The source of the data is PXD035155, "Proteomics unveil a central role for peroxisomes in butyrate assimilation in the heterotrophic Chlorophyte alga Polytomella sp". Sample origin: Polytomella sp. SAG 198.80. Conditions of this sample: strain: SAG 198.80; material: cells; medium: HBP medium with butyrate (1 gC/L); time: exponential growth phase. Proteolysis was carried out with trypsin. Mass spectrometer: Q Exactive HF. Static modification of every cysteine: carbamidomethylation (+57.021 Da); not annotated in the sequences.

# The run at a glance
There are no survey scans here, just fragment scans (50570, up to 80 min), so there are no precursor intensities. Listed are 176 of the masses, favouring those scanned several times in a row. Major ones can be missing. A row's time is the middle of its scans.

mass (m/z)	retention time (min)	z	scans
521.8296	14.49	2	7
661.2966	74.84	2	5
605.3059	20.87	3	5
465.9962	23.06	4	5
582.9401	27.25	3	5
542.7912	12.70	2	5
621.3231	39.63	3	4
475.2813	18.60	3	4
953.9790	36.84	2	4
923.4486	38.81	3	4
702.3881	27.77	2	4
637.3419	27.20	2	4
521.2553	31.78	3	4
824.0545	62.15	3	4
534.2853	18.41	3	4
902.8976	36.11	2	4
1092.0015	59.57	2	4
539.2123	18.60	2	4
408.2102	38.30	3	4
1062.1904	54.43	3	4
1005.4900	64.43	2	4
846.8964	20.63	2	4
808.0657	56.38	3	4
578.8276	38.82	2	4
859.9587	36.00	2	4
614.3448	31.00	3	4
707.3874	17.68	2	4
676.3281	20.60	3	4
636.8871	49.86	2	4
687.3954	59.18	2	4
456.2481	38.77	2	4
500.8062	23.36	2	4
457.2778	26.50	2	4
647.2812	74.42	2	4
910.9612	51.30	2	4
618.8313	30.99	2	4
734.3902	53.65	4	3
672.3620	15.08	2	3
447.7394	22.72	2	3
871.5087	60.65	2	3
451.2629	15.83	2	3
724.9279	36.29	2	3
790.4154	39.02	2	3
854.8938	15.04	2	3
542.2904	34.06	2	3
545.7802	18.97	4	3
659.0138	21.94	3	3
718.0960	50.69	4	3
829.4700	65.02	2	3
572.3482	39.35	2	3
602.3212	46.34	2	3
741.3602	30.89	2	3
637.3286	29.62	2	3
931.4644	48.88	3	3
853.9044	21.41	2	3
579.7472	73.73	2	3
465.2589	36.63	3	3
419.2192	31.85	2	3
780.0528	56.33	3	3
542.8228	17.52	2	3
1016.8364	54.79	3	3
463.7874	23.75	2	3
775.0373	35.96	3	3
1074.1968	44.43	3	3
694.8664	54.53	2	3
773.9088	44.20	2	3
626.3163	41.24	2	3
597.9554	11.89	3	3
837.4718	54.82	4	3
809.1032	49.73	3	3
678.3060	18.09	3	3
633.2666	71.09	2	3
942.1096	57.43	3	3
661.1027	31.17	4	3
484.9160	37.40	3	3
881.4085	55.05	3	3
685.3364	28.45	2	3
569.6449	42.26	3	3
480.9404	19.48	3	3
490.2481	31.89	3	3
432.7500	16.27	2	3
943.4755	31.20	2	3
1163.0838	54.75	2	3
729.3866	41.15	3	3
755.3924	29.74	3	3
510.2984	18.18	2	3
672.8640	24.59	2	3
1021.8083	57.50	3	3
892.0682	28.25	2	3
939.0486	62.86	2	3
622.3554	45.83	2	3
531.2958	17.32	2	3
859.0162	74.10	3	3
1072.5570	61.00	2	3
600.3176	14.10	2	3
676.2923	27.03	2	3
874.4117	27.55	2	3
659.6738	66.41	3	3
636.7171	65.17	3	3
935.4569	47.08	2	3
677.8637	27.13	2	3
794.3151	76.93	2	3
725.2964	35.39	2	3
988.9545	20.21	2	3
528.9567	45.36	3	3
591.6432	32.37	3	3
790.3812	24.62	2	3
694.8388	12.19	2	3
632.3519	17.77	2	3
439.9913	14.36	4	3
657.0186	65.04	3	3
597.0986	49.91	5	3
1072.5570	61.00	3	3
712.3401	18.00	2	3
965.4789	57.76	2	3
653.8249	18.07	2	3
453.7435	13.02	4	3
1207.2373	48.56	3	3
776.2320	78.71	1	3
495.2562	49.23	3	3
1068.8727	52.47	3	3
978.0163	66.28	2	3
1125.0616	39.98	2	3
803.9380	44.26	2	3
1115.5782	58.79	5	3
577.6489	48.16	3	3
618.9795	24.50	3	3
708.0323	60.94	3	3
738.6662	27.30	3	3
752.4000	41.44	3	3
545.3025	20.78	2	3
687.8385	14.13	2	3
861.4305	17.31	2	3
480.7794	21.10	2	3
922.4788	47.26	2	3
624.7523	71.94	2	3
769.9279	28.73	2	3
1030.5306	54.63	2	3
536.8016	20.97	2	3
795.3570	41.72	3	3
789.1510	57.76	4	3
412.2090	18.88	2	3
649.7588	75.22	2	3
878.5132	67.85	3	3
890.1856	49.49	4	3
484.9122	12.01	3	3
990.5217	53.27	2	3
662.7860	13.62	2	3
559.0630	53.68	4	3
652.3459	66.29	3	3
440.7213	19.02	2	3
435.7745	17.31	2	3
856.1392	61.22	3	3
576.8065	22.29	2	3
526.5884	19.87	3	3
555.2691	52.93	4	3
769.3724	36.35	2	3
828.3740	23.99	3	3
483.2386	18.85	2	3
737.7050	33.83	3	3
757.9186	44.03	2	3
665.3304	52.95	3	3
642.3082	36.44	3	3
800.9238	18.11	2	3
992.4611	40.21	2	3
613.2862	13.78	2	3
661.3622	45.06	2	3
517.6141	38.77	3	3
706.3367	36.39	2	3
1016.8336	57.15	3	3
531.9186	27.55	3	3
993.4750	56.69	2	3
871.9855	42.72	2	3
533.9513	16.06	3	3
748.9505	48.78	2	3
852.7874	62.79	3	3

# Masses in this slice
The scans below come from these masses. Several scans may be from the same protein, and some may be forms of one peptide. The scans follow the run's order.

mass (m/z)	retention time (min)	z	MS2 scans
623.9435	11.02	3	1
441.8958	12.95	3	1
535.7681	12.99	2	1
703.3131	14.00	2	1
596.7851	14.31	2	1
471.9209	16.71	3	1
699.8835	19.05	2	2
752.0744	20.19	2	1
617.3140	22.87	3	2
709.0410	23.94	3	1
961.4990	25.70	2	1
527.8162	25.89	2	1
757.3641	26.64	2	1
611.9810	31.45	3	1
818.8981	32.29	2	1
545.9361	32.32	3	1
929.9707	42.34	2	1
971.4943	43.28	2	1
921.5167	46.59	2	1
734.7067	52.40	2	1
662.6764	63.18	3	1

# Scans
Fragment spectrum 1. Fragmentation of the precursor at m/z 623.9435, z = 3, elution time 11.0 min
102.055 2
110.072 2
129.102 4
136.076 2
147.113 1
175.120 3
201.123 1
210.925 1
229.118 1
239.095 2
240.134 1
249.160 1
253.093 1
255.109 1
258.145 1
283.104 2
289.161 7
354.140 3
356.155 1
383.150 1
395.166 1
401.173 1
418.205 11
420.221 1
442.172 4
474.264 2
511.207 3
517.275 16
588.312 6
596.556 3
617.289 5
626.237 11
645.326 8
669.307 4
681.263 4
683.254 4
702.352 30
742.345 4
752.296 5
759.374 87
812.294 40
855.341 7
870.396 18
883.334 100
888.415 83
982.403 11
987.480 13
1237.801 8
Top candidate: MGGHGADGEAVEGGGAVEGGR, 0.99
Protein: S-acyltransferase (PPAR00522_LOCUS14359, A0A7S0YNH6, Polytomella parva)
Annotation:
  102.06 imm E
  110.07 imm H
  175.12 y1
  201.12 internal-VE-CO
  229.12 internal-VE
  289.16 y3
  383.15 b4
  401.17 y4-NH3
  418.21 y4
  442.17 b10++
  511.21 b6
  517.28 y5
  588.31 y6
  626.24 b7
  645.33 y7
  683.25 b8
  702.35 y8
  742.35 y9-NH3
  759.37 y9
  812.29 b9
  855.34 a10
  870.40 y10-H2O
  883.33 b10
  888.42 y10
  982.40 b11
  987.48 y11

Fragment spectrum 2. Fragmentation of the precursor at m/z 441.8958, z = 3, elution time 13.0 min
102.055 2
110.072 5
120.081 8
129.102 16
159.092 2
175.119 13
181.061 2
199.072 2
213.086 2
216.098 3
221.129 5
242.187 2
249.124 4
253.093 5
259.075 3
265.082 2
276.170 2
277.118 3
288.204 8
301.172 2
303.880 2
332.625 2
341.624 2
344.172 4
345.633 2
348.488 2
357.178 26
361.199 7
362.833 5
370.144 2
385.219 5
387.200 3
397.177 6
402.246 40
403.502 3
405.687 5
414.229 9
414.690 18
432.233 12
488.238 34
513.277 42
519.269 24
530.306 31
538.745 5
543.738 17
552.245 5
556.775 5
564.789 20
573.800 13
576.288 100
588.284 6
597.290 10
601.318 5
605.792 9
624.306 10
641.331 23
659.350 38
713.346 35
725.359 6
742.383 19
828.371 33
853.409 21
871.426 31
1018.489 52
Top candidate: IKFEM(+15.99)EQNLR, 0.99
Protein: Keratin, type I cytoskeletal 9 (KRT9, P35527, Homo sapiens) (or a close relative), a common contaminant
Annotation:
  102.06 imm E
  120.08 imm F
  175.12 y1
  242.19 b2
  288.20 y2
  385.22 y3-NH3
  402.25 y3
  513.28 y4-NH3
  530.31 y4
  597.29 y9-NH3++
  659.35 y5
  742.38 y6-CH4SO
  871.43 y7-CH4SO

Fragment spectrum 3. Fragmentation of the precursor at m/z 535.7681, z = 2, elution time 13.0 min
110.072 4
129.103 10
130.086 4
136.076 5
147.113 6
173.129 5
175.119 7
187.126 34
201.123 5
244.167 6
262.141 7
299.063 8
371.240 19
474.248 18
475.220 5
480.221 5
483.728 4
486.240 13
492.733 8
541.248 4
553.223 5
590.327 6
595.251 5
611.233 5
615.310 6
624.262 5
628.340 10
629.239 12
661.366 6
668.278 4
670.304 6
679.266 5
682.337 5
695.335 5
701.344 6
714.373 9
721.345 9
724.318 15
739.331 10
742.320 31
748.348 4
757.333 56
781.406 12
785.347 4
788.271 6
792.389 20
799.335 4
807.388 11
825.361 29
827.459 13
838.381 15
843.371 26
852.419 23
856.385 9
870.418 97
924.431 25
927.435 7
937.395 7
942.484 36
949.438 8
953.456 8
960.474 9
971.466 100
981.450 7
Top candidate: unidentified

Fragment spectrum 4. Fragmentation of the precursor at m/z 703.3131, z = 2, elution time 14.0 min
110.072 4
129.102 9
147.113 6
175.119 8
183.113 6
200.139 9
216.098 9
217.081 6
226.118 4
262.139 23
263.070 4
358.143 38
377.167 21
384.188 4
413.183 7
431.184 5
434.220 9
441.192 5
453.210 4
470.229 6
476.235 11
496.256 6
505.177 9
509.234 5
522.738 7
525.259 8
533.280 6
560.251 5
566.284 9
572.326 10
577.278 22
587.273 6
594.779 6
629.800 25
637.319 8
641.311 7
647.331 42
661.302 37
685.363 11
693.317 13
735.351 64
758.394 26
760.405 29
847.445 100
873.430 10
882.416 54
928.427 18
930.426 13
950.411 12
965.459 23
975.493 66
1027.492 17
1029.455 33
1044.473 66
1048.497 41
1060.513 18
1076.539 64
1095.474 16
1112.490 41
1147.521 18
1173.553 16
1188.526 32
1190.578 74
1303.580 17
Top candidate: TDGSGGGDADFLHR picked at isotope +1, 0.99
Protein: S-acyltransferase (PPAR00522_LOCUS14359, A0A7S0YNH6, Polytomella parva)
Annotation:
  110.07 imm H
  175.12 y1
  217.08 b2
  522.74 y10++
  572.33 y4
  594.78 y12++
  758.39 y6
  873.43 y7
  930.43 y8
  1044.47 y10
  1188.53 y12
  1303.58 y13

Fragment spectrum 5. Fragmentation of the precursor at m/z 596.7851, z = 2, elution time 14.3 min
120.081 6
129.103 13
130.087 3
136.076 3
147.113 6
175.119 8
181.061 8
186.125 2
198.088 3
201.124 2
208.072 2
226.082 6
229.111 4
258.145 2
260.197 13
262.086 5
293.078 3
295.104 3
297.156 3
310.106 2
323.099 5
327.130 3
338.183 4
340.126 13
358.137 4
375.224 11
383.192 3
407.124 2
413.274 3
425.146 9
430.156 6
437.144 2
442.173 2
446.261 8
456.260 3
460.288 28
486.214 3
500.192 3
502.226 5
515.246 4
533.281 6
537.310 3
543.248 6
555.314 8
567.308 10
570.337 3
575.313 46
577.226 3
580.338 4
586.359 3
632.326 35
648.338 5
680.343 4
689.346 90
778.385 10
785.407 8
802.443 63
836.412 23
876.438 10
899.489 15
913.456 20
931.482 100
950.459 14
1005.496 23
Top candidate: NM(+15.99)ENIDSVVR, 0.50
Protein: Prefoldin subunit 2 (PPAR00522_LOCUS16752, A0A7S0VD46, Polytomella parva), if the peptide is right
Annotation:
  175.12 y1
  198.09 b2-CH4SO
  262.09 b2
  327.13 b3-CH4SO
  460.29 y4
  575.31 y5
  785.41 y7-NH3
  802.44 y7
  931.48 y8
Further peaks fit a co-eluting peptide: ENNFGGEADLK (2+), giving y1 147.11, y2 260.20, b3 358.14, y3 375.22, y4 446.26, y6 632.33, y7 689.35, y8 836.41, y9 950.46

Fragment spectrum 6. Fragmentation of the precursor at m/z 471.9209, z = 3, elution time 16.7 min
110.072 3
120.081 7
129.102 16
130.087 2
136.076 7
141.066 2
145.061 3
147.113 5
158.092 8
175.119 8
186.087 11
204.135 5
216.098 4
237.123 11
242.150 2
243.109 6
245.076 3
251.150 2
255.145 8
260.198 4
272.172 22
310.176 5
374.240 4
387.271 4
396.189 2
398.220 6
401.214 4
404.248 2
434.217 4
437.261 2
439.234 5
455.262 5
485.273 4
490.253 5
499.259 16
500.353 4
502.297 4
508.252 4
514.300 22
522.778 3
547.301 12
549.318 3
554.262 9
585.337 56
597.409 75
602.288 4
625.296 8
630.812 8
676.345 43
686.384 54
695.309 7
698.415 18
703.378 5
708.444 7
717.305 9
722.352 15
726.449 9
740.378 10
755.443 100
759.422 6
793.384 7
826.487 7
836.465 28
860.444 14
Top candidate: GVFLHTDAAQAVGK, 0.90
Protein: cysteine desulfurase (PPAR00522_LOCUS11277, A0A6U0VN47, Polytomella parva)
Annotation:
  110.07 imm H
  120.08 imm F
  129.10 a2
  130.09 y1-NH3
  147.11 y1
  204.14 y2
  374.24 y4
  485.27 y5-NH3
  490.25 y10-H2O++
  499.26 y10++
  502.30 y5
  860.44 y9
Further peaks fit a co-eluting peptide: NAGLALEPR (2+), giving y1 175.12, b2 186.09, b3 243.11, y2 272.17, y3 401.21, y4 514.30, y5 585.34, y6 698.42, y7 755.44

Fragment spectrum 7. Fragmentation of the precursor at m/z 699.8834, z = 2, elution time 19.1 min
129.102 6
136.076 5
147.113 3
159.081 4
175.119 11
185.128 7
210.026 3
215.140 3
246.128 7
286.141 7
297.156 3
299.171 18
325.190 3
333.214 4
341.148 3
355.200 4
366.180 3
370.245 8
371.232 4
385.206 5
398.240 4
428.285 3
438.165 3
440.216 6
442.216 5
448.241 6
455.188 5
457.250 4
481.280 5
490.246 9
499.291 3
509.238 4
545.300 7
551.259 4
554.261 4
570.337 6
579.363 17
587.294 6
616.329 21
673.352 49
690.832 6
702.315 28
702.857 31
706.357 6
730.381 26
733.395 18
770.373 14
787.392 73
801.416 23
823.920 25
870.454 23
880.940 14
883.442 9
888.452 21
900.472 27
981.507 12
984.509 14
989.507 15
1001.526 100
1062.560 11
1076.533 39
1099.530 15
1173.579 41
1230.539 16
Top candidate: LANVTINGPADVSK, 0.99
Protein: cysteine desulfurase (PPAR00522_LOCUS11277, A0A6U0VN47, Polytomella parva)
Annotation:
  129.10 y1-H2O
  147.11 y1
  185.13 b2
  215.14 internal-TI
  286.14 internal-ADV
  299.17 b3
  333.21 y3
  341.15 internal-GPAD
  370.25 a4
  398.24 b4
  448.24 y4
  481.28 b5-H2O
  499.29 b5
  616.33 y6
  673.35 y7
  770.37 y8-NH3
  787.39 y8
  900.47 y9
  984.51 y10-NH3
  1001.53 y10

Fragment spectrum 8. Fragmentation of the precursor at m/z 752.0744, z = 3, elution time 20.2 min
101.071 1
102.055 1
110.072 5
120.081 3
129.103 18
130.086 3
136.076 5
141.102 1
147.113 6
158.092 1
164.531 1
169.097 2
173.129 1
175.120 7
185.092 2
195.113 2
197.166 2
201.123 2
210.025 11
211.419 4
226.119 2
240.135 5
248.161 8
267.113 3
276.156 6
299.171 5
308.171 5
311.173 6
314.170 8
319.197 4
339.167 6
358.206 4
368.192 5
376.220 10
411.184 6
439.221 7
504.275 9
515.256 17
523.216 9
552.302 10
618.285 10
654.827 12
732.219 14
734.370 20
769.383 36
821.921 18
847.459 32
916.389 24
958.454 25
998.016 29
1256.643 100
Top candidate: KIQELGQSIGQSHMLVQGATK picked at isotope +1, 0.90
Protein: MalT-like TPR region domain-containing protein (PPAR00522_LOCUS16851, A0A7S0YML5, Polytomella parva)
Annotation:
  101.07 imm Q
  102.06 imm E
  110.07 imm H
  129.10 y1-H2O
  130.09 y1-NH3
  147.11 y1
  173.13 internal-SI-CO
  201.12 internal-SI
  248.16 y2
  299.17 internal-LGQ
  319.20 y3
  358.21 y4-H2O
  376.22 y4
  504.28 y5
  769.38 b14++
  847.46 y8
  998.02 y19-NH3++
  1256.64 y12

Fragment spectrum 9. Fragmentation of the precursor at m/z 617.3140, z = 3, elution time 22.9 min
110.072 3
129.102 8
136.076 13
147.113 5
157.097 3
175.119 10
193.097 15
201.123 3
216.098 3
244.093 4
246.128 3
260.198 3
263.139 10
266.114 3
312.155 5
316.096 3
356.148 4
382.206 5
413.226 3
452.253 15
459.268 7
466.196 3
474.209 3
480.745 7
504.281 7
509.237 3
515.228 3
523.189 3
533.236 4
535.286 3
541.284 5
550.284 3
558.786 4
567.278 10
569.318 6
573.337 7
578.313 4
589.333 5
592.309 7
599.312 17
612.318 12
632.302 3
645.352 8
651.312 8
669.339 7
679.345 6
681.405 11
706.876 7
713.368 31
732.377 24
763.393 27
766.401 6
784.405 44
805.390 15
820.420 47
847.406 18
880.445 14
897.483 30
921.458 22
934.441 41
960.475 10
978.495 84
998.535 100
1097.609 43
Top candidate: GYGGGTM(+15.99)LVTLATAQHTR, 0.99
Protein: MalT-like TPR region domain-containing protein (PPAR00522_LOCUS16851, A0A7S0YML5, Polytomella parva)
Annotation:
  110.07 imm H
  136.08 imm Y
  175.12 y1
  193.10 a2
  216.10 internal-GGT
  413.23 y3
  541.28 y4
  612.32 y5
  713.37 y6
  766.40 y7-H2O
  784.41 y7
  897.48 y8
  998.54 y9
  1097.61 y10

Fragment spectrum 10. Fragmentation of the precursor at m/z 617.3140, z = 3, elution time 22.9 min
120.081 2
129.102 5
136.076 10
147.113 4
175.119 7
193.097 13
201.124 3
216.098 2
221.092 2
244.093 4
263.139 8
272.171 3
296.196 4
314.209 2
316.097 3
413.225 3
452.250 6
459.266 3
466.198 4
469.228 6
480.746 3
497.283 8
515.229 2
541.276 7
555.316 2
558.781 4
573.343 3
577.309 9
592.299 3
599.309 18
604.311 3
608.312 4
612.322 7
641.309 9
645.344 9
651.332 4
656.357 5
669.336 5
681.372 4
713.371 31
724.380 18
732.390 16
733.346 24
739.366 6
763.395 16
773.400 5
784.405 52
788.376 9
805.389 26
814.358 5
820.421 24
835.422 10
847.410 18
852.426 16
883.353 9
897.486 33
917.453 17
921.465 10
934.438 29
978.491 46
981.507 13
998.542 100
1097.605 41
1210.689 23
The same precursor as scan 9 and at about the same time. Shared peaks include scan 9's y1, y3, y5, y6, y7, y8, y9 and y10.
Top candidate: GYGGGTM(+15.99)LVTLATAQHTR, 0.99
Protein: MalT-like TPR region domain-containing protein (PPAR00522_LOCUS16851, A0A7S0YML5, Polytomella parva)
Annotation:
  136.08 imm Y
  175.12 y1
  193.10 a2
  201.12 internal-VT
  216.10 internal-GGT
  221.09 b2
  296.20 internal-LVT-H2O
  314.21 internal-LVT
  413.23 y3
  612.32 y5
  713.37 y6
  784.41 y7
  897.49 y8
  981.51 y9-NH3
  998.54 y9
  1097.61 y10
  1210.69 y11

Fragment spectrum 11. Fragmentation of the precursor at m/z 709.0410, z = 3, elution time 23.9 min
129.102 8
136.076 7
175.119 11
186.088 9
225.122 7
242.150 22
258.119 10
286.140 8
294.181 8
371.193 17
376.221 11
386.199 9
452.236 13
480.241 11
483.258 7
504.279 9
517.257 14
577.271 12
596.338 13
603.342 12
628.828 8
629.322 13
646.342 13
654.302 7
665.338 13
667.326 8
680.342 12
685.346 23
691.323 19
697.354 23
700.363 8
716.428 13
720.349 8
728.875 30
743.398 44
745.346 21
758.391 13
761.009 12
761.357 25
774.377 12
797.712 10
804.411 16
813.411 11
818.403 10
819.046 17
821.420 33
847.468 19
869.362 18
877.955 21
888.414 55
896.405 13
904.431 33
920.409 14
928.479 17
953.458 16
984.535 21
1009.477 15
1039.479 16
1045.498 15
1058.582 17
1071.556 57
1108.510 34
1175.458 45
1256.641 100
Top candidate: IQELGQSIGQSHMLVQGATK, 0.99
Protein: MalT-like TPR region domain-containing protein (PPAR00522_LOCUS16851, A0A7S0YML5, Polytomella parva)
Annotation:
  129.10 y1-H2O
  225.12 b2-NH3
  242.15 b2
  371.19 b3
  376.22 y4
  504.28 y5
  603.34 y6
  628.83 y12++
  716.43 y7
  728.88 y14++
  821.42 y16++
  847.47 y8
  877.96 y17++
  984.54 y9
  1071.56 y10
  1256.64 y12

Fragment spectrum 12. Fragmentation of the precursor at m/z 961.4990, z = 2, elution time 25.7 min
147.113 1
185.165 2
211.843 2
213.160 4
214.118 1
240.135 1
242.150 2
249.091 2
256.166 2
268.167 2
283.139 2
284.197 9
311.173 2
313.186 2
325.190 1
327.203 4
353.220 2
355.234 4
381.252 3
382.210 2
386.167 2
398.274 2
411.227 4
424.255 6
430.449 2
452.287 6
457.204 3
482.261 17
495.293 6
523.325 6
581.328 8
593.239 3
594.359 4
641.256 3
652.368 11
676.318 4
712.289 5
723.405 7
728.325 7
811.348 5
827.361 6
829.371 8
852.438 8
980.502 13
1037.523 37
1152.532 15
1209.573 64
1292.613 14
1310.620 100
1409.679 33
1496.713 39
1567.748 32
Top candidate: VLAAASVTGDGGAEAAVATYK, 0.99
Protein: MalT-like TPR region domain-containing protein (PPAR00522_LOCUS16851, A0A7S0YML5, Polytomella parva)
Annotation:
  147.11 y1
  185.17 a2
  213.16 b2
  214.12 internal-AAA
  242.15 internal-AAV
  256.17 internal-LAA
  284.20 b3
  313.19 internal-AAVA
  327.20 internal-LAAA
  355.23 b4
  411.23 y3
  482.26 y4
  495.29 b6-H2O
  581.33 y5
  594.36 b7-H2O
  652.37 y6
  723.41 y7
  852.44 y8
  980.50 y10
  1037.52 y11
  1209.57 y13
  1292.61 y14-H2O
  1310.62 y14
  1409.68 y15
  1496.71 y16
  1567.75 y17

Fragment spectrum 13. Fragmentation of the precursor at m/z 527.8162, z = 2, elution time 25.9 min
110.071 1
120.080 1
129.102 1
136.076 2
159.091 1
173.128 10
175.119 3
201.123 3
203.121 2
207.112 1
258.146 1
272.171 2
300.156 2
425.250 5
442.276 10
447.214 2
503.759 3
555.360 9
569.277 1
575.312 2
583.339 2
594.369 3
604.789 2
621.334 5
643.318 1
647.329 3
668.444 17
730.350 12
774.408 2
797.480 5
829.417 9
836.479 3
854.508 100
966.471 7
Top candidate: TVGEILPAVR, 0.99
Protein: Prefoldin subunit 2 (PPAR00522_LOCUS16752, A0A7S0VD46, Polytomella parva)
Annotation:
  173.13 a2
  175.12 y1
  201.12 b2
  258.15 b3
  300.16 internal-GEI
  425.25 y4-NH3
  442.28 y4
  555.36 y5
  668.44 y6
  797.48 y7
  854.51 y8

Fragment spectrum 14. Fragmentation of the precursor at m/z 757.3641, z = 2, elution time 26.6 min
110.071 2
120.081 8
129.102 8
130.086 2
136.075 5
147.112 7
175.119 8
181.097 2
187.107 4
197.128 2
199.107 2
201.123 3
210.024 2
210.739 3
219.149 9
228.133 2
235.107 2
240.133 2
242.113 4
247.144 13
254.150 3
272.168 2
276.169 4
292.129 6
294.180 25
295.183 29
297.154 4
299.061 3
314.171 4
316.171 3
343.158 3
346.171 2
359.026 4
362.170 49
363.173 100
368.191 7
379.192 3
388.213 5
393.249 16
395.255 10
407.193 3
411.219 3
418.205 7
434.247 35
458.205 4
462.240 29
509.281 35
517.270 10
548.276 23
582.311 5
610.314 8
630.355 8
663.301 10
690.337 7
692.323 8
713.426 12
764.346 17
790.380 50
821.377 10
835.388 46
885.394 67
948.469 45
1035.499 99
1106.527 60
Top candidate: ATSFASLATDATSNR picked at isotope +1, 0.99
Protein: Uncharacterized protein (PPAR00522_LOCUS14883, A0A7S0V937, Polytomella parva)
Annotation:
  120.08 imm F
  175.12 y1
  242.11 b3-H2O
  407.19 b4
  418.21 y8++
  548.28 y5
  663.30 y6
  764.35 y7
  835.39 y8
  948.47 y9
  1035.50 y10
  1106.53 y11

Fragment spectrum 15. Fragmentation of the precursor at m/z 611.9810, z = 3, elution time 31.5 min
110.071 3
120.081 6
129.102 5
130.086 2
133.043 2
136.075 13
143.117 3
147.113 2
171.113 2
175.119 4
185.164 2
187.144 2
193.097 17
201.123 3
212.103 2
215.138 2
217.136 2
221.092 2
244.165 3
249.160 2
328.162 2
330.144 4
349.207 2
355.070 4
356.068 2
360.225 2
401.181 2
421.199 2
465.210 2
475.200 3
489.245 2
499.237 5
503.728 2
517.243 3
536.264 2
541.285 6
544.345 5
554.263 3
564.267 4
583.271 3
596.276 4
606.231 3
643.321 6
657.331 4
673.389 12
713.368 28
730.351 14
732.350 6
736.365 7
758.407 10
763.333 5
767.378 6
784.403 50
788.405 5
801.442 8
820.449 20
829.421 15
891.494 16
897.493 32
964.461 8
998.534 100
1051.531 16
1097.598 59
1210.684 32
Relative to scan 9, this peptide measures about 16.00 Da lighter. Shared peaks include that scan's y1, y4, y6, y7, y8, y9 and y10.
Top candidate: GYGGGTMLVTLATAQHTR, 0.99
Protein: MalT-like TPR region domain-containing protein (PPAR00522_LOCUS16851, A0A7S0YML5, Polytomella parva)
Annotation:
  110.07 imm H
  136.08 imm Y
  175.12 y1
  187.14 internal-TL-CO
  193.10 a2
  201.12 internal-VT
  215.14 internal-TL
  221.09 b2
  541.29 y4
  606.23 b7-H2O
  713.37 y6
  767.38 y7-NH3
  784.40 y7
  897.49 y8
  998.53 y9
  1097.60 y10
  1210.68 y11

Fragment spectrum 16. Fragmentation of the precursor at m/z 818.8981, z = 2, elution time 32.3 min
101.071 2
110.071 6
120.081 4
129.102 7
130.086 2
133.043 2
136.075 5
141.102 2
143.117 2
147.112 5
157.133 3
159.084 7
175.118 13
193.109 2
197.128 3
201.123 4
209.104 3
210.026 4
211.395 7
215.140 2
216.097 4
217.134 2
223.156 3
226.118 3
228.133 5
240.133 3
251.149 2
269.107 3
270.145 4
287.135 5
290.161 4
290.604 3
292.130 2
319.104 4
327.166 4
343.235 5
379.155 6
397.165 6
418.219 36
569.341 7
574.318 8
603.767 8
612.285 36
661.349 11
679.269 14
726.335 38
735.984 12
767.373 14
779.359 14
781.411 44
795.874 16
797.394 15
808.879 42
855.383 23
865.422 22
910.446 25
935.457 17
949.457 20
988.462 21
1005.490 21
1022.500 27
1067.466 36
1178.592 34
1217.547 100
Top candidate: ALIDRPDEPFCFR picked at isotope +1, 0.55
Protein: PUA domain-containing protein (PPAR00522_LOCUS5753, A0A7S0UQT4, Polytomella parva), if the peptide is right
Annotation:
  120.08 imm F
  133.04 imm C(cam)
  157.13 a2
  175.12 y1
  569.34 b5
  603.77 y9-NH3++
  612.29 y9++
  726.34 y5
  781.41 b7
  855.38 y6
  910.45 b8
  1067.47 y8

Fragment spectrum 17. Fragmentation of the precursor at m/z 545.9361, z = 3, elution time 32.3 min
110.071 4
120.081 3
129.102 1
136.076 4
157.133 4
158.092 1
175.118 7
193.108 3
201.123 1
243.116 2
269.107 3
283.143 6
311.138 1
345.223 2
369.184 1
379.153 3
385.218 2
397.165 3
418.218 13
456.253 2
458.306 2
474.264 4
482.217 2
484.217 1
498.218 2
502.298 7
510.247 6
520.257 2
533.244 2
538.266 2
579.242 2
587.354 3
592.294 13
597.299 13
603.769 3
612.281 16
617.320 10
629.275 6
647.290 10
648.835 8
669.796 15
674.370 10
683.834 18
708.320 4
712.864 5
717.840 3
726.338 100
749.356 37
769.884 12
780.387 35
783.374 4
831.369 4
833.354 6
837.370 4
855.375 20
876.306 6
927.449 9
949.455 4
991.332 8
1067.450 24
Top candidate: ALIDRPDEPFCFR, 0.99
Protein: PUA domain-containing protein (PPAR00522_LOCUS5753, A0A7S0UQT4, Polytomella parva)
Annotation:
  120.08 imm F
  157.13 a2
  158.09 y1-NH3
  175.12 y1
  369.18 internal-DRP
  385.22 internal-IDR
  482.22 y3
  603.77 y9-NH3++
  612.28 y9++
  629.28 y4
  669.80 y10++
  726.34 y5
  837.37 y6-H2O
  855.38 y6
  1067.45 y8
Further peaks fit a co-eluting peptide: YFYDIVDR (2+), giving b2 311.14, y4 502.30, y5 617.32, y6 780.39, y7 927.45

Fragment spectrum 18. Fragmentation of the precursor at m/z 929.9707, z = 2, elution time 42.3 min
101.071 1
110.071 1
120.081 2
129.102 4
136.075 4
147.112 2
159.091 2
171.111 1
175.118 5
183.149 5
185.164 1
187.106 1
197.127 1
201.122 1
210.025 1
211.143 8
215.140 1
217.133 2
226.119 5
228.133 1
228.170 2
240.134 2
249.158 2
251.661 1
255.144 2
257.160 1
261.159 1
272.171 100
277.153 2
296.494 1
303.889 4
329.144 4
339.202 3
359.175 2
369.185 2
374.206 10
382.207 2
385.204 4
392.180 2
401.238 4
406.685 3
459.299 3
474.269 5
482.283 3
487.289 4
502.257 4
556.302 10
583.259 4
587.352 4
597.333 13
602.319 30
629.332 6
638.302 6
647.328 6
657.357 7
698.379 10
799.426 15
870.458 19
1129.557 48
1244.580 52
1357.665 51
Top candidate: GAPLYLDMQATTPLDPR, 0.99
Protein: cysteine desulfurase (PPAR00522_LOCUS11277, A0A6U0VN47, Polytomella parva)
Annotation:
  101.07 a2
  136.08 imm Y
  175.12 y1
  183.15 internal-PL-CO
  211.14 internal-PL
  226.12 b3
  249.16 internal-LY-CO
  255.14 y2-NH3
  272.17 y2
  277.15 internal-LY
  339.20 b4
  369.19 y3-H2O
  374.21 internal-PLY
  392.18 internal-YLD
  474.27 a5
  487.29 internal-PLYL
  502.26 b5
  597.33 y5
  698.38 y6
  799.43 y7
  870.46 y8
  1129.56 y10
  1244.58 y11
  1357.67 y12

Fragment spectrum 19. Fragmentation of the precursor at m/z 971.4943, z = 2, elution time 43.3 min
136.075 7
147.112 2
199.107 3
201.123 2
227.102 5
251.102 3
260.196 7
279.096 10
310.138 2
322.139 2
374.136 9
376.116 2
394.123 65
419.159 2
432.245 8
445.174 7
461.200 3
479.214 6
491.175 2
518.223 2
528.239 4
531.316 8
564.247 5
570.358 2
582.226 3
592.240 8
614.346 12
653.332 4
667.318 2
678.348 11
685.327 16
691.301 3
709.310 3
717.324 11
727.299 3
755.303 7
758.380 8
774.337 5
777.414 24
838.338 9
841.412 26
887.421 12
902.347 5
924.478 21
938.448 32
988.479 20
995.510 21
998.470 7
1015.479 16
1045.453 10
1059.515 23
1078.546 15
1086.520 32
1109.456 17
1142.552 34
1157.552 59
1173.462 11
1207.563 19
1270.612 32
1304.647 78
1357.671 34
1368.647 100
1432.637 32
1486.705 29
Top candidate: GLLTAESLAAQEGSYIYR, 0.90
Protein: S-acyltransferase (PPAR00522_LOCUS14359, A0A7S0YNH6, Polytomella parva)
Annotation:
  136.08 imm Y
  758.38 y6
  887.42 y7
  1015.48 y8
  1086.52 y9
  1157.55 y10
  1357.67 y12
  1486.71 y13

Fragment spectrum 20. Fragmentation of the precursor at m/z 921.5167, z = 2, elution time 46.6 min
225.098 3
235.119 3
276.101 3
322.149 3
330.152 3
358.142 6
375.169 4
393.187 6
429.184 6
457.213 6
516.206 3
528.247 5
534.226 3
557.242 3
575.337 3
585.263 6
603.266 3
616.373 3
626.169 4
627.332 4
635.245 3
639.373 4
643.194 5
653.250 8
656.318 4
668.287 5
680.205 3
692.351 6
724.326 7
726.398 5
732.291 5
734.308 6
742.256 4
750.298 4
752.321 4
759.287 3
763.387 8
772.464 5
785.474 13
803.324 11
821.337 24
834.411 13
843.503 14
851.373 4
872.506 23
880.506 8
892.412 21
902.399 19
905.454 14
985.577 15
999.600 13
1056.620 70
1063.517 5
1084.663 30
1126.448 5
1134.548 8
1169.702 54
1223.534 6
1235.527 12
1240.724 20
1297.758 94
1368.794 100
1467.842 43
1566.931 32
Top candidate: QM(+15.99)VVAGALGGVAGVAISGLR, 0.99
Protein: Uncharacterized protein (PPAR00522_LOCUS14883, A0A7S0V937, Polytomella parva)
Annotation:
  276.10 b2
  358.14 b3-NH3
  375.17 b3
  457.21 b4-NH3
  528.25 b5-NH3
  585.26 b6-NH3
  616.37 y6
  772.46 y8
  843.50 y9
  999.60 y11
  1056.62 y12
  1169.70 y13
  1240.72 y14
  1297.76 y15
  1368.79 y16
  1467.84 y17
  1566.93 y18

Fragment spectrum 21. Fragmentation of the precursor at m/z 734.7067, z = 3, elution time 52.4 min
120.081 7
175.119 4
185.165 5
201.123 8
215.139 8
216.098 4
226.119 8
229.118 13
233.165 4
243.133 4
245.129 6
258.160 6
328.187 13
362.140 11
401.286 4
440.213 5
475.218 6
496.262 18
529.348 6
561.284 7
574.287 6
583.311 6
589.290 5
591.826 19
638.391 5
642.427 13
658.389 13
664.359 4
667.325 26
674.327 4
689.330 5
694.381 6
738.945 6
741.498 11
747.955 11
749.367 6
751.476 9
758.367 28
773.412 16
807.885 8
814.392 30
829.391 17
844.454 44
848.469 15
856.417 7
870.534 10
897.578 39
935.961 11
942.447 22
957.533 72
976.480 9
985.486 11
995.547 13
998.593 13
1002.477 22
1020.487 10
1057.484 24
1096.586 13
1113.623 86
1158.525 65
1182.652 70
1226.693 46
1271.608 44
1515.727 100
Top candidate: VLDVM(+15.99)LPFLTDQFGNPHSR, 0.99
Protein: cysteine desulfurase (PPAR00522_LOCUS11277, A0A6U0VN47, Polytomella parva)
Annotation:
  120.08 imm F
  175.12 y1
  185.17 a2
  328.19 b3
  362.14 internal-DVM(+15.99)
  475.22 internal-LDVM(+15.99)
  496.26 y4
  574.29 b5
  667.33 y6
  749.37 y13-H2O++
  758.37 y13++
  814.39 y7
  942.45 y8
  1057.48 y9
  1158.53 y10
  1271.61 y11
  1515.73 y13

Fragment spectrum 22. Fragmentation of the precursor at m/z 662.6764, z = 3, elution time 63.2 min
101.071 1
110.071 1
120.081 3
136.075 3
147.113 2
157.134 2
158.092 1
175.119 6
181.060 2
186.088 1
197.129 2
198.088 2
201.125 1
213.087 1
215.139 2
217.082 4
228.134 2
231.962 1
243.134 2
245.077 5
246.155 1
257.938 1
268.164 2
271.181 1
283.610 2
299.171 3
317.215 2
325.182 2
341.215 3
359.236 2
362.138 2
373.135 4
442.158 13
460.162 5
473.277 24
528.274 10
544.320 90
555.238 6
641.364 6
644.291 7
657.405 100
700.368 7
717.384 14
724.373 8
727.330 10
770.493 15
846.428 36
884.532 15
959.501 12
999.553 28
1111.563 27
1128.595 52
Top candidate: DEQSITAIEDNLLANLAR, 0.99
Protein: MalT-like TPR region domain-containing protein (PPAR00522_LOCUS16851, A0A7S0YML5, Polytomella parva)
Annotation:
  101.07 imm Q
  158.09 y1-NH3
  175.12 y1
  186.09 internal-AN
  197.13 internal-IT-H2O
  201.13 internal-SI
  215.14 internal-IT
  217.08 a2
  228.13 internal-NL
  243.13 internal-IE
  245.08 b2
  246.16 y2
  299.17 internal-LAN
  341.22 internal-NLL
  359.24 y3
  373.14 b3
  442.16 b4-H2O
  460.16 b4
  473.28 y4
  544.32 y5
  555.24 b5-H2O
  657.41 y6
  727.33 b7-H2O
  770.49 y7
  884.53 y8
  999.55 y9
  1111.56 y10-NH3
  1128.60 y10

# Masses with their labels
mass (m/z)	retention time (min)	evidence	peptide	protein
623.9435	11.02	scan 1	MGGHGADGEAVEGGGAVEGGR	S-acyltransferase (A0A7S0YNH6)
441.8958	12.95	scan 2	IKFEM(+15.99)EQNLR	KRT9 of Homo sapiens (or a close relative), a contaminant
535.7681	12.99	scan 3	unlabelled	-
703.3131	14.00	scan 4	TDGSGGGDADFLHR picked at isotope +1	S-acyltransferase (A0A7S0YNH6)
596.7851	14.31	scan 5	NM(+15.99)ENIDSVVR (uncertain)	Prefoldin subunit 2 (A0A7S0VD46), if the peptide is right
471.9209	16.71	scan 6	GVFLHTDAAQAVGK	cysteine desulfurase (A0A6U0VN47)
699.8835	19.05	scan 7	LANVTINGPADVSK	cysteine desulfurase (A0A6U0VN47)
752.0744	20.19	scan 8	KIQELGQSIGQSHMLVQGATK picked at isotope +1	MalT-like TPR region domain-containing protein (A0A7S0YML5)
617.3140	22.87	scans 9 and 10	GYGGGTM(+15.99)LVTLATAQHTR	MalT-like TPR region domain-containing protein (A0A7S0YML5)
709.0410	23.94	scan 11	IQELGQSIGQSHMLVQGATK	MalT-like TPR region domain-containing protein (A0A7S0YML5)
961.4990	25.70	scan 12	VLAAASVTGDGGAEAAVATYK	MalT-like TPR region domain-containing protein (A0A7S0YML5)
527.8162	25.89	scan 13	TVGEILPAVR	Prefoldin subunit 2 (A0A7S0VD46)
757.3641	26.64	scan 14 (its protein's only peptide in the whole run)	ATSFASLATDATSNR picked at isotope +1	Uncharacterized protein (A0A7S0V937) (rests on one peptide)
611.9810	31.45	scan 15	GYGGGTMLVTLATAQHTR	MalT-like TPR region domain-containing protein (A0A7S0YML5)
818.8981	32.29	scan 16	ALIDRPDEPFCFR picked at isotope +1 (uncertain)	PUA domain-containing protein (A0A7S0UQT4), if the peptide is right
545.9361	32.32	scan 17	ALIDRPDEPFCFR	PUA domain-containing protein (A0A7S0UQT4)
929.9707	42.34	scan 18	GAPLYLDMQATTPLDPR	cysteine desulfurase (A0A6U0VN47)
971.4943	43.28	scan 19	GLLTAESLAAQEGSYIYR	S-acyltransferase (A0A7S0YNH6)
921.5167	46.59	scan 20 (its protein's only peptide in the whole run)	QM(+15.99)VVAGALGGVAGVAISGLR	Uncharacterized protein (A0A7S0V937) (rests on one peptide)
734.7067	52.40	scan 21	VLDVM(+15.99)LPFLTDQFGNPHSR	cysteine desulfurase (A0A6U0VN47)
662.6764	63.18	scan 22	DEQSITAIEDNLLANLAR	MalT-like TPR region domain-containing protein (A0A7S0YML5)

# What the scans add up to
- Scans 1, 4 and 19: 3 peptides of S-acyltransferase (PPAR00522_LOCUS14359, A0A7S0YNH6, Polytomella parva). These scans cover residues 271-288, 366-386 and 401-414 of its 721 residues.
- Scans 6, 7, 18 and 21: 4 peptides of cysteine desulfurase (PPAR00522_LOCUS11277, A0A6U0VN47, Polytomella parva). These scans cover residues 55-90, 227-240 and 338-351 of its 460 residues.
- Scans 8, 9, 10, 11, 12, 15 and 22: 5 peptides of MalT-like TPR region domain-containing protein (PPAR00522_LOCUS16851, A0A7S0YML5, Polytomella parva). These scans cover residues 239-256, 260-277, 300-320 and 433-453 of its 464 residues.
- Scans 14 and 20: 2 peptides of Uncharacterized protein (PPAR00522_LOCUS14883, A0A7S0V937, Polytomella parva). These scans cover residues 63-77 and 226-245 of its 251 residues.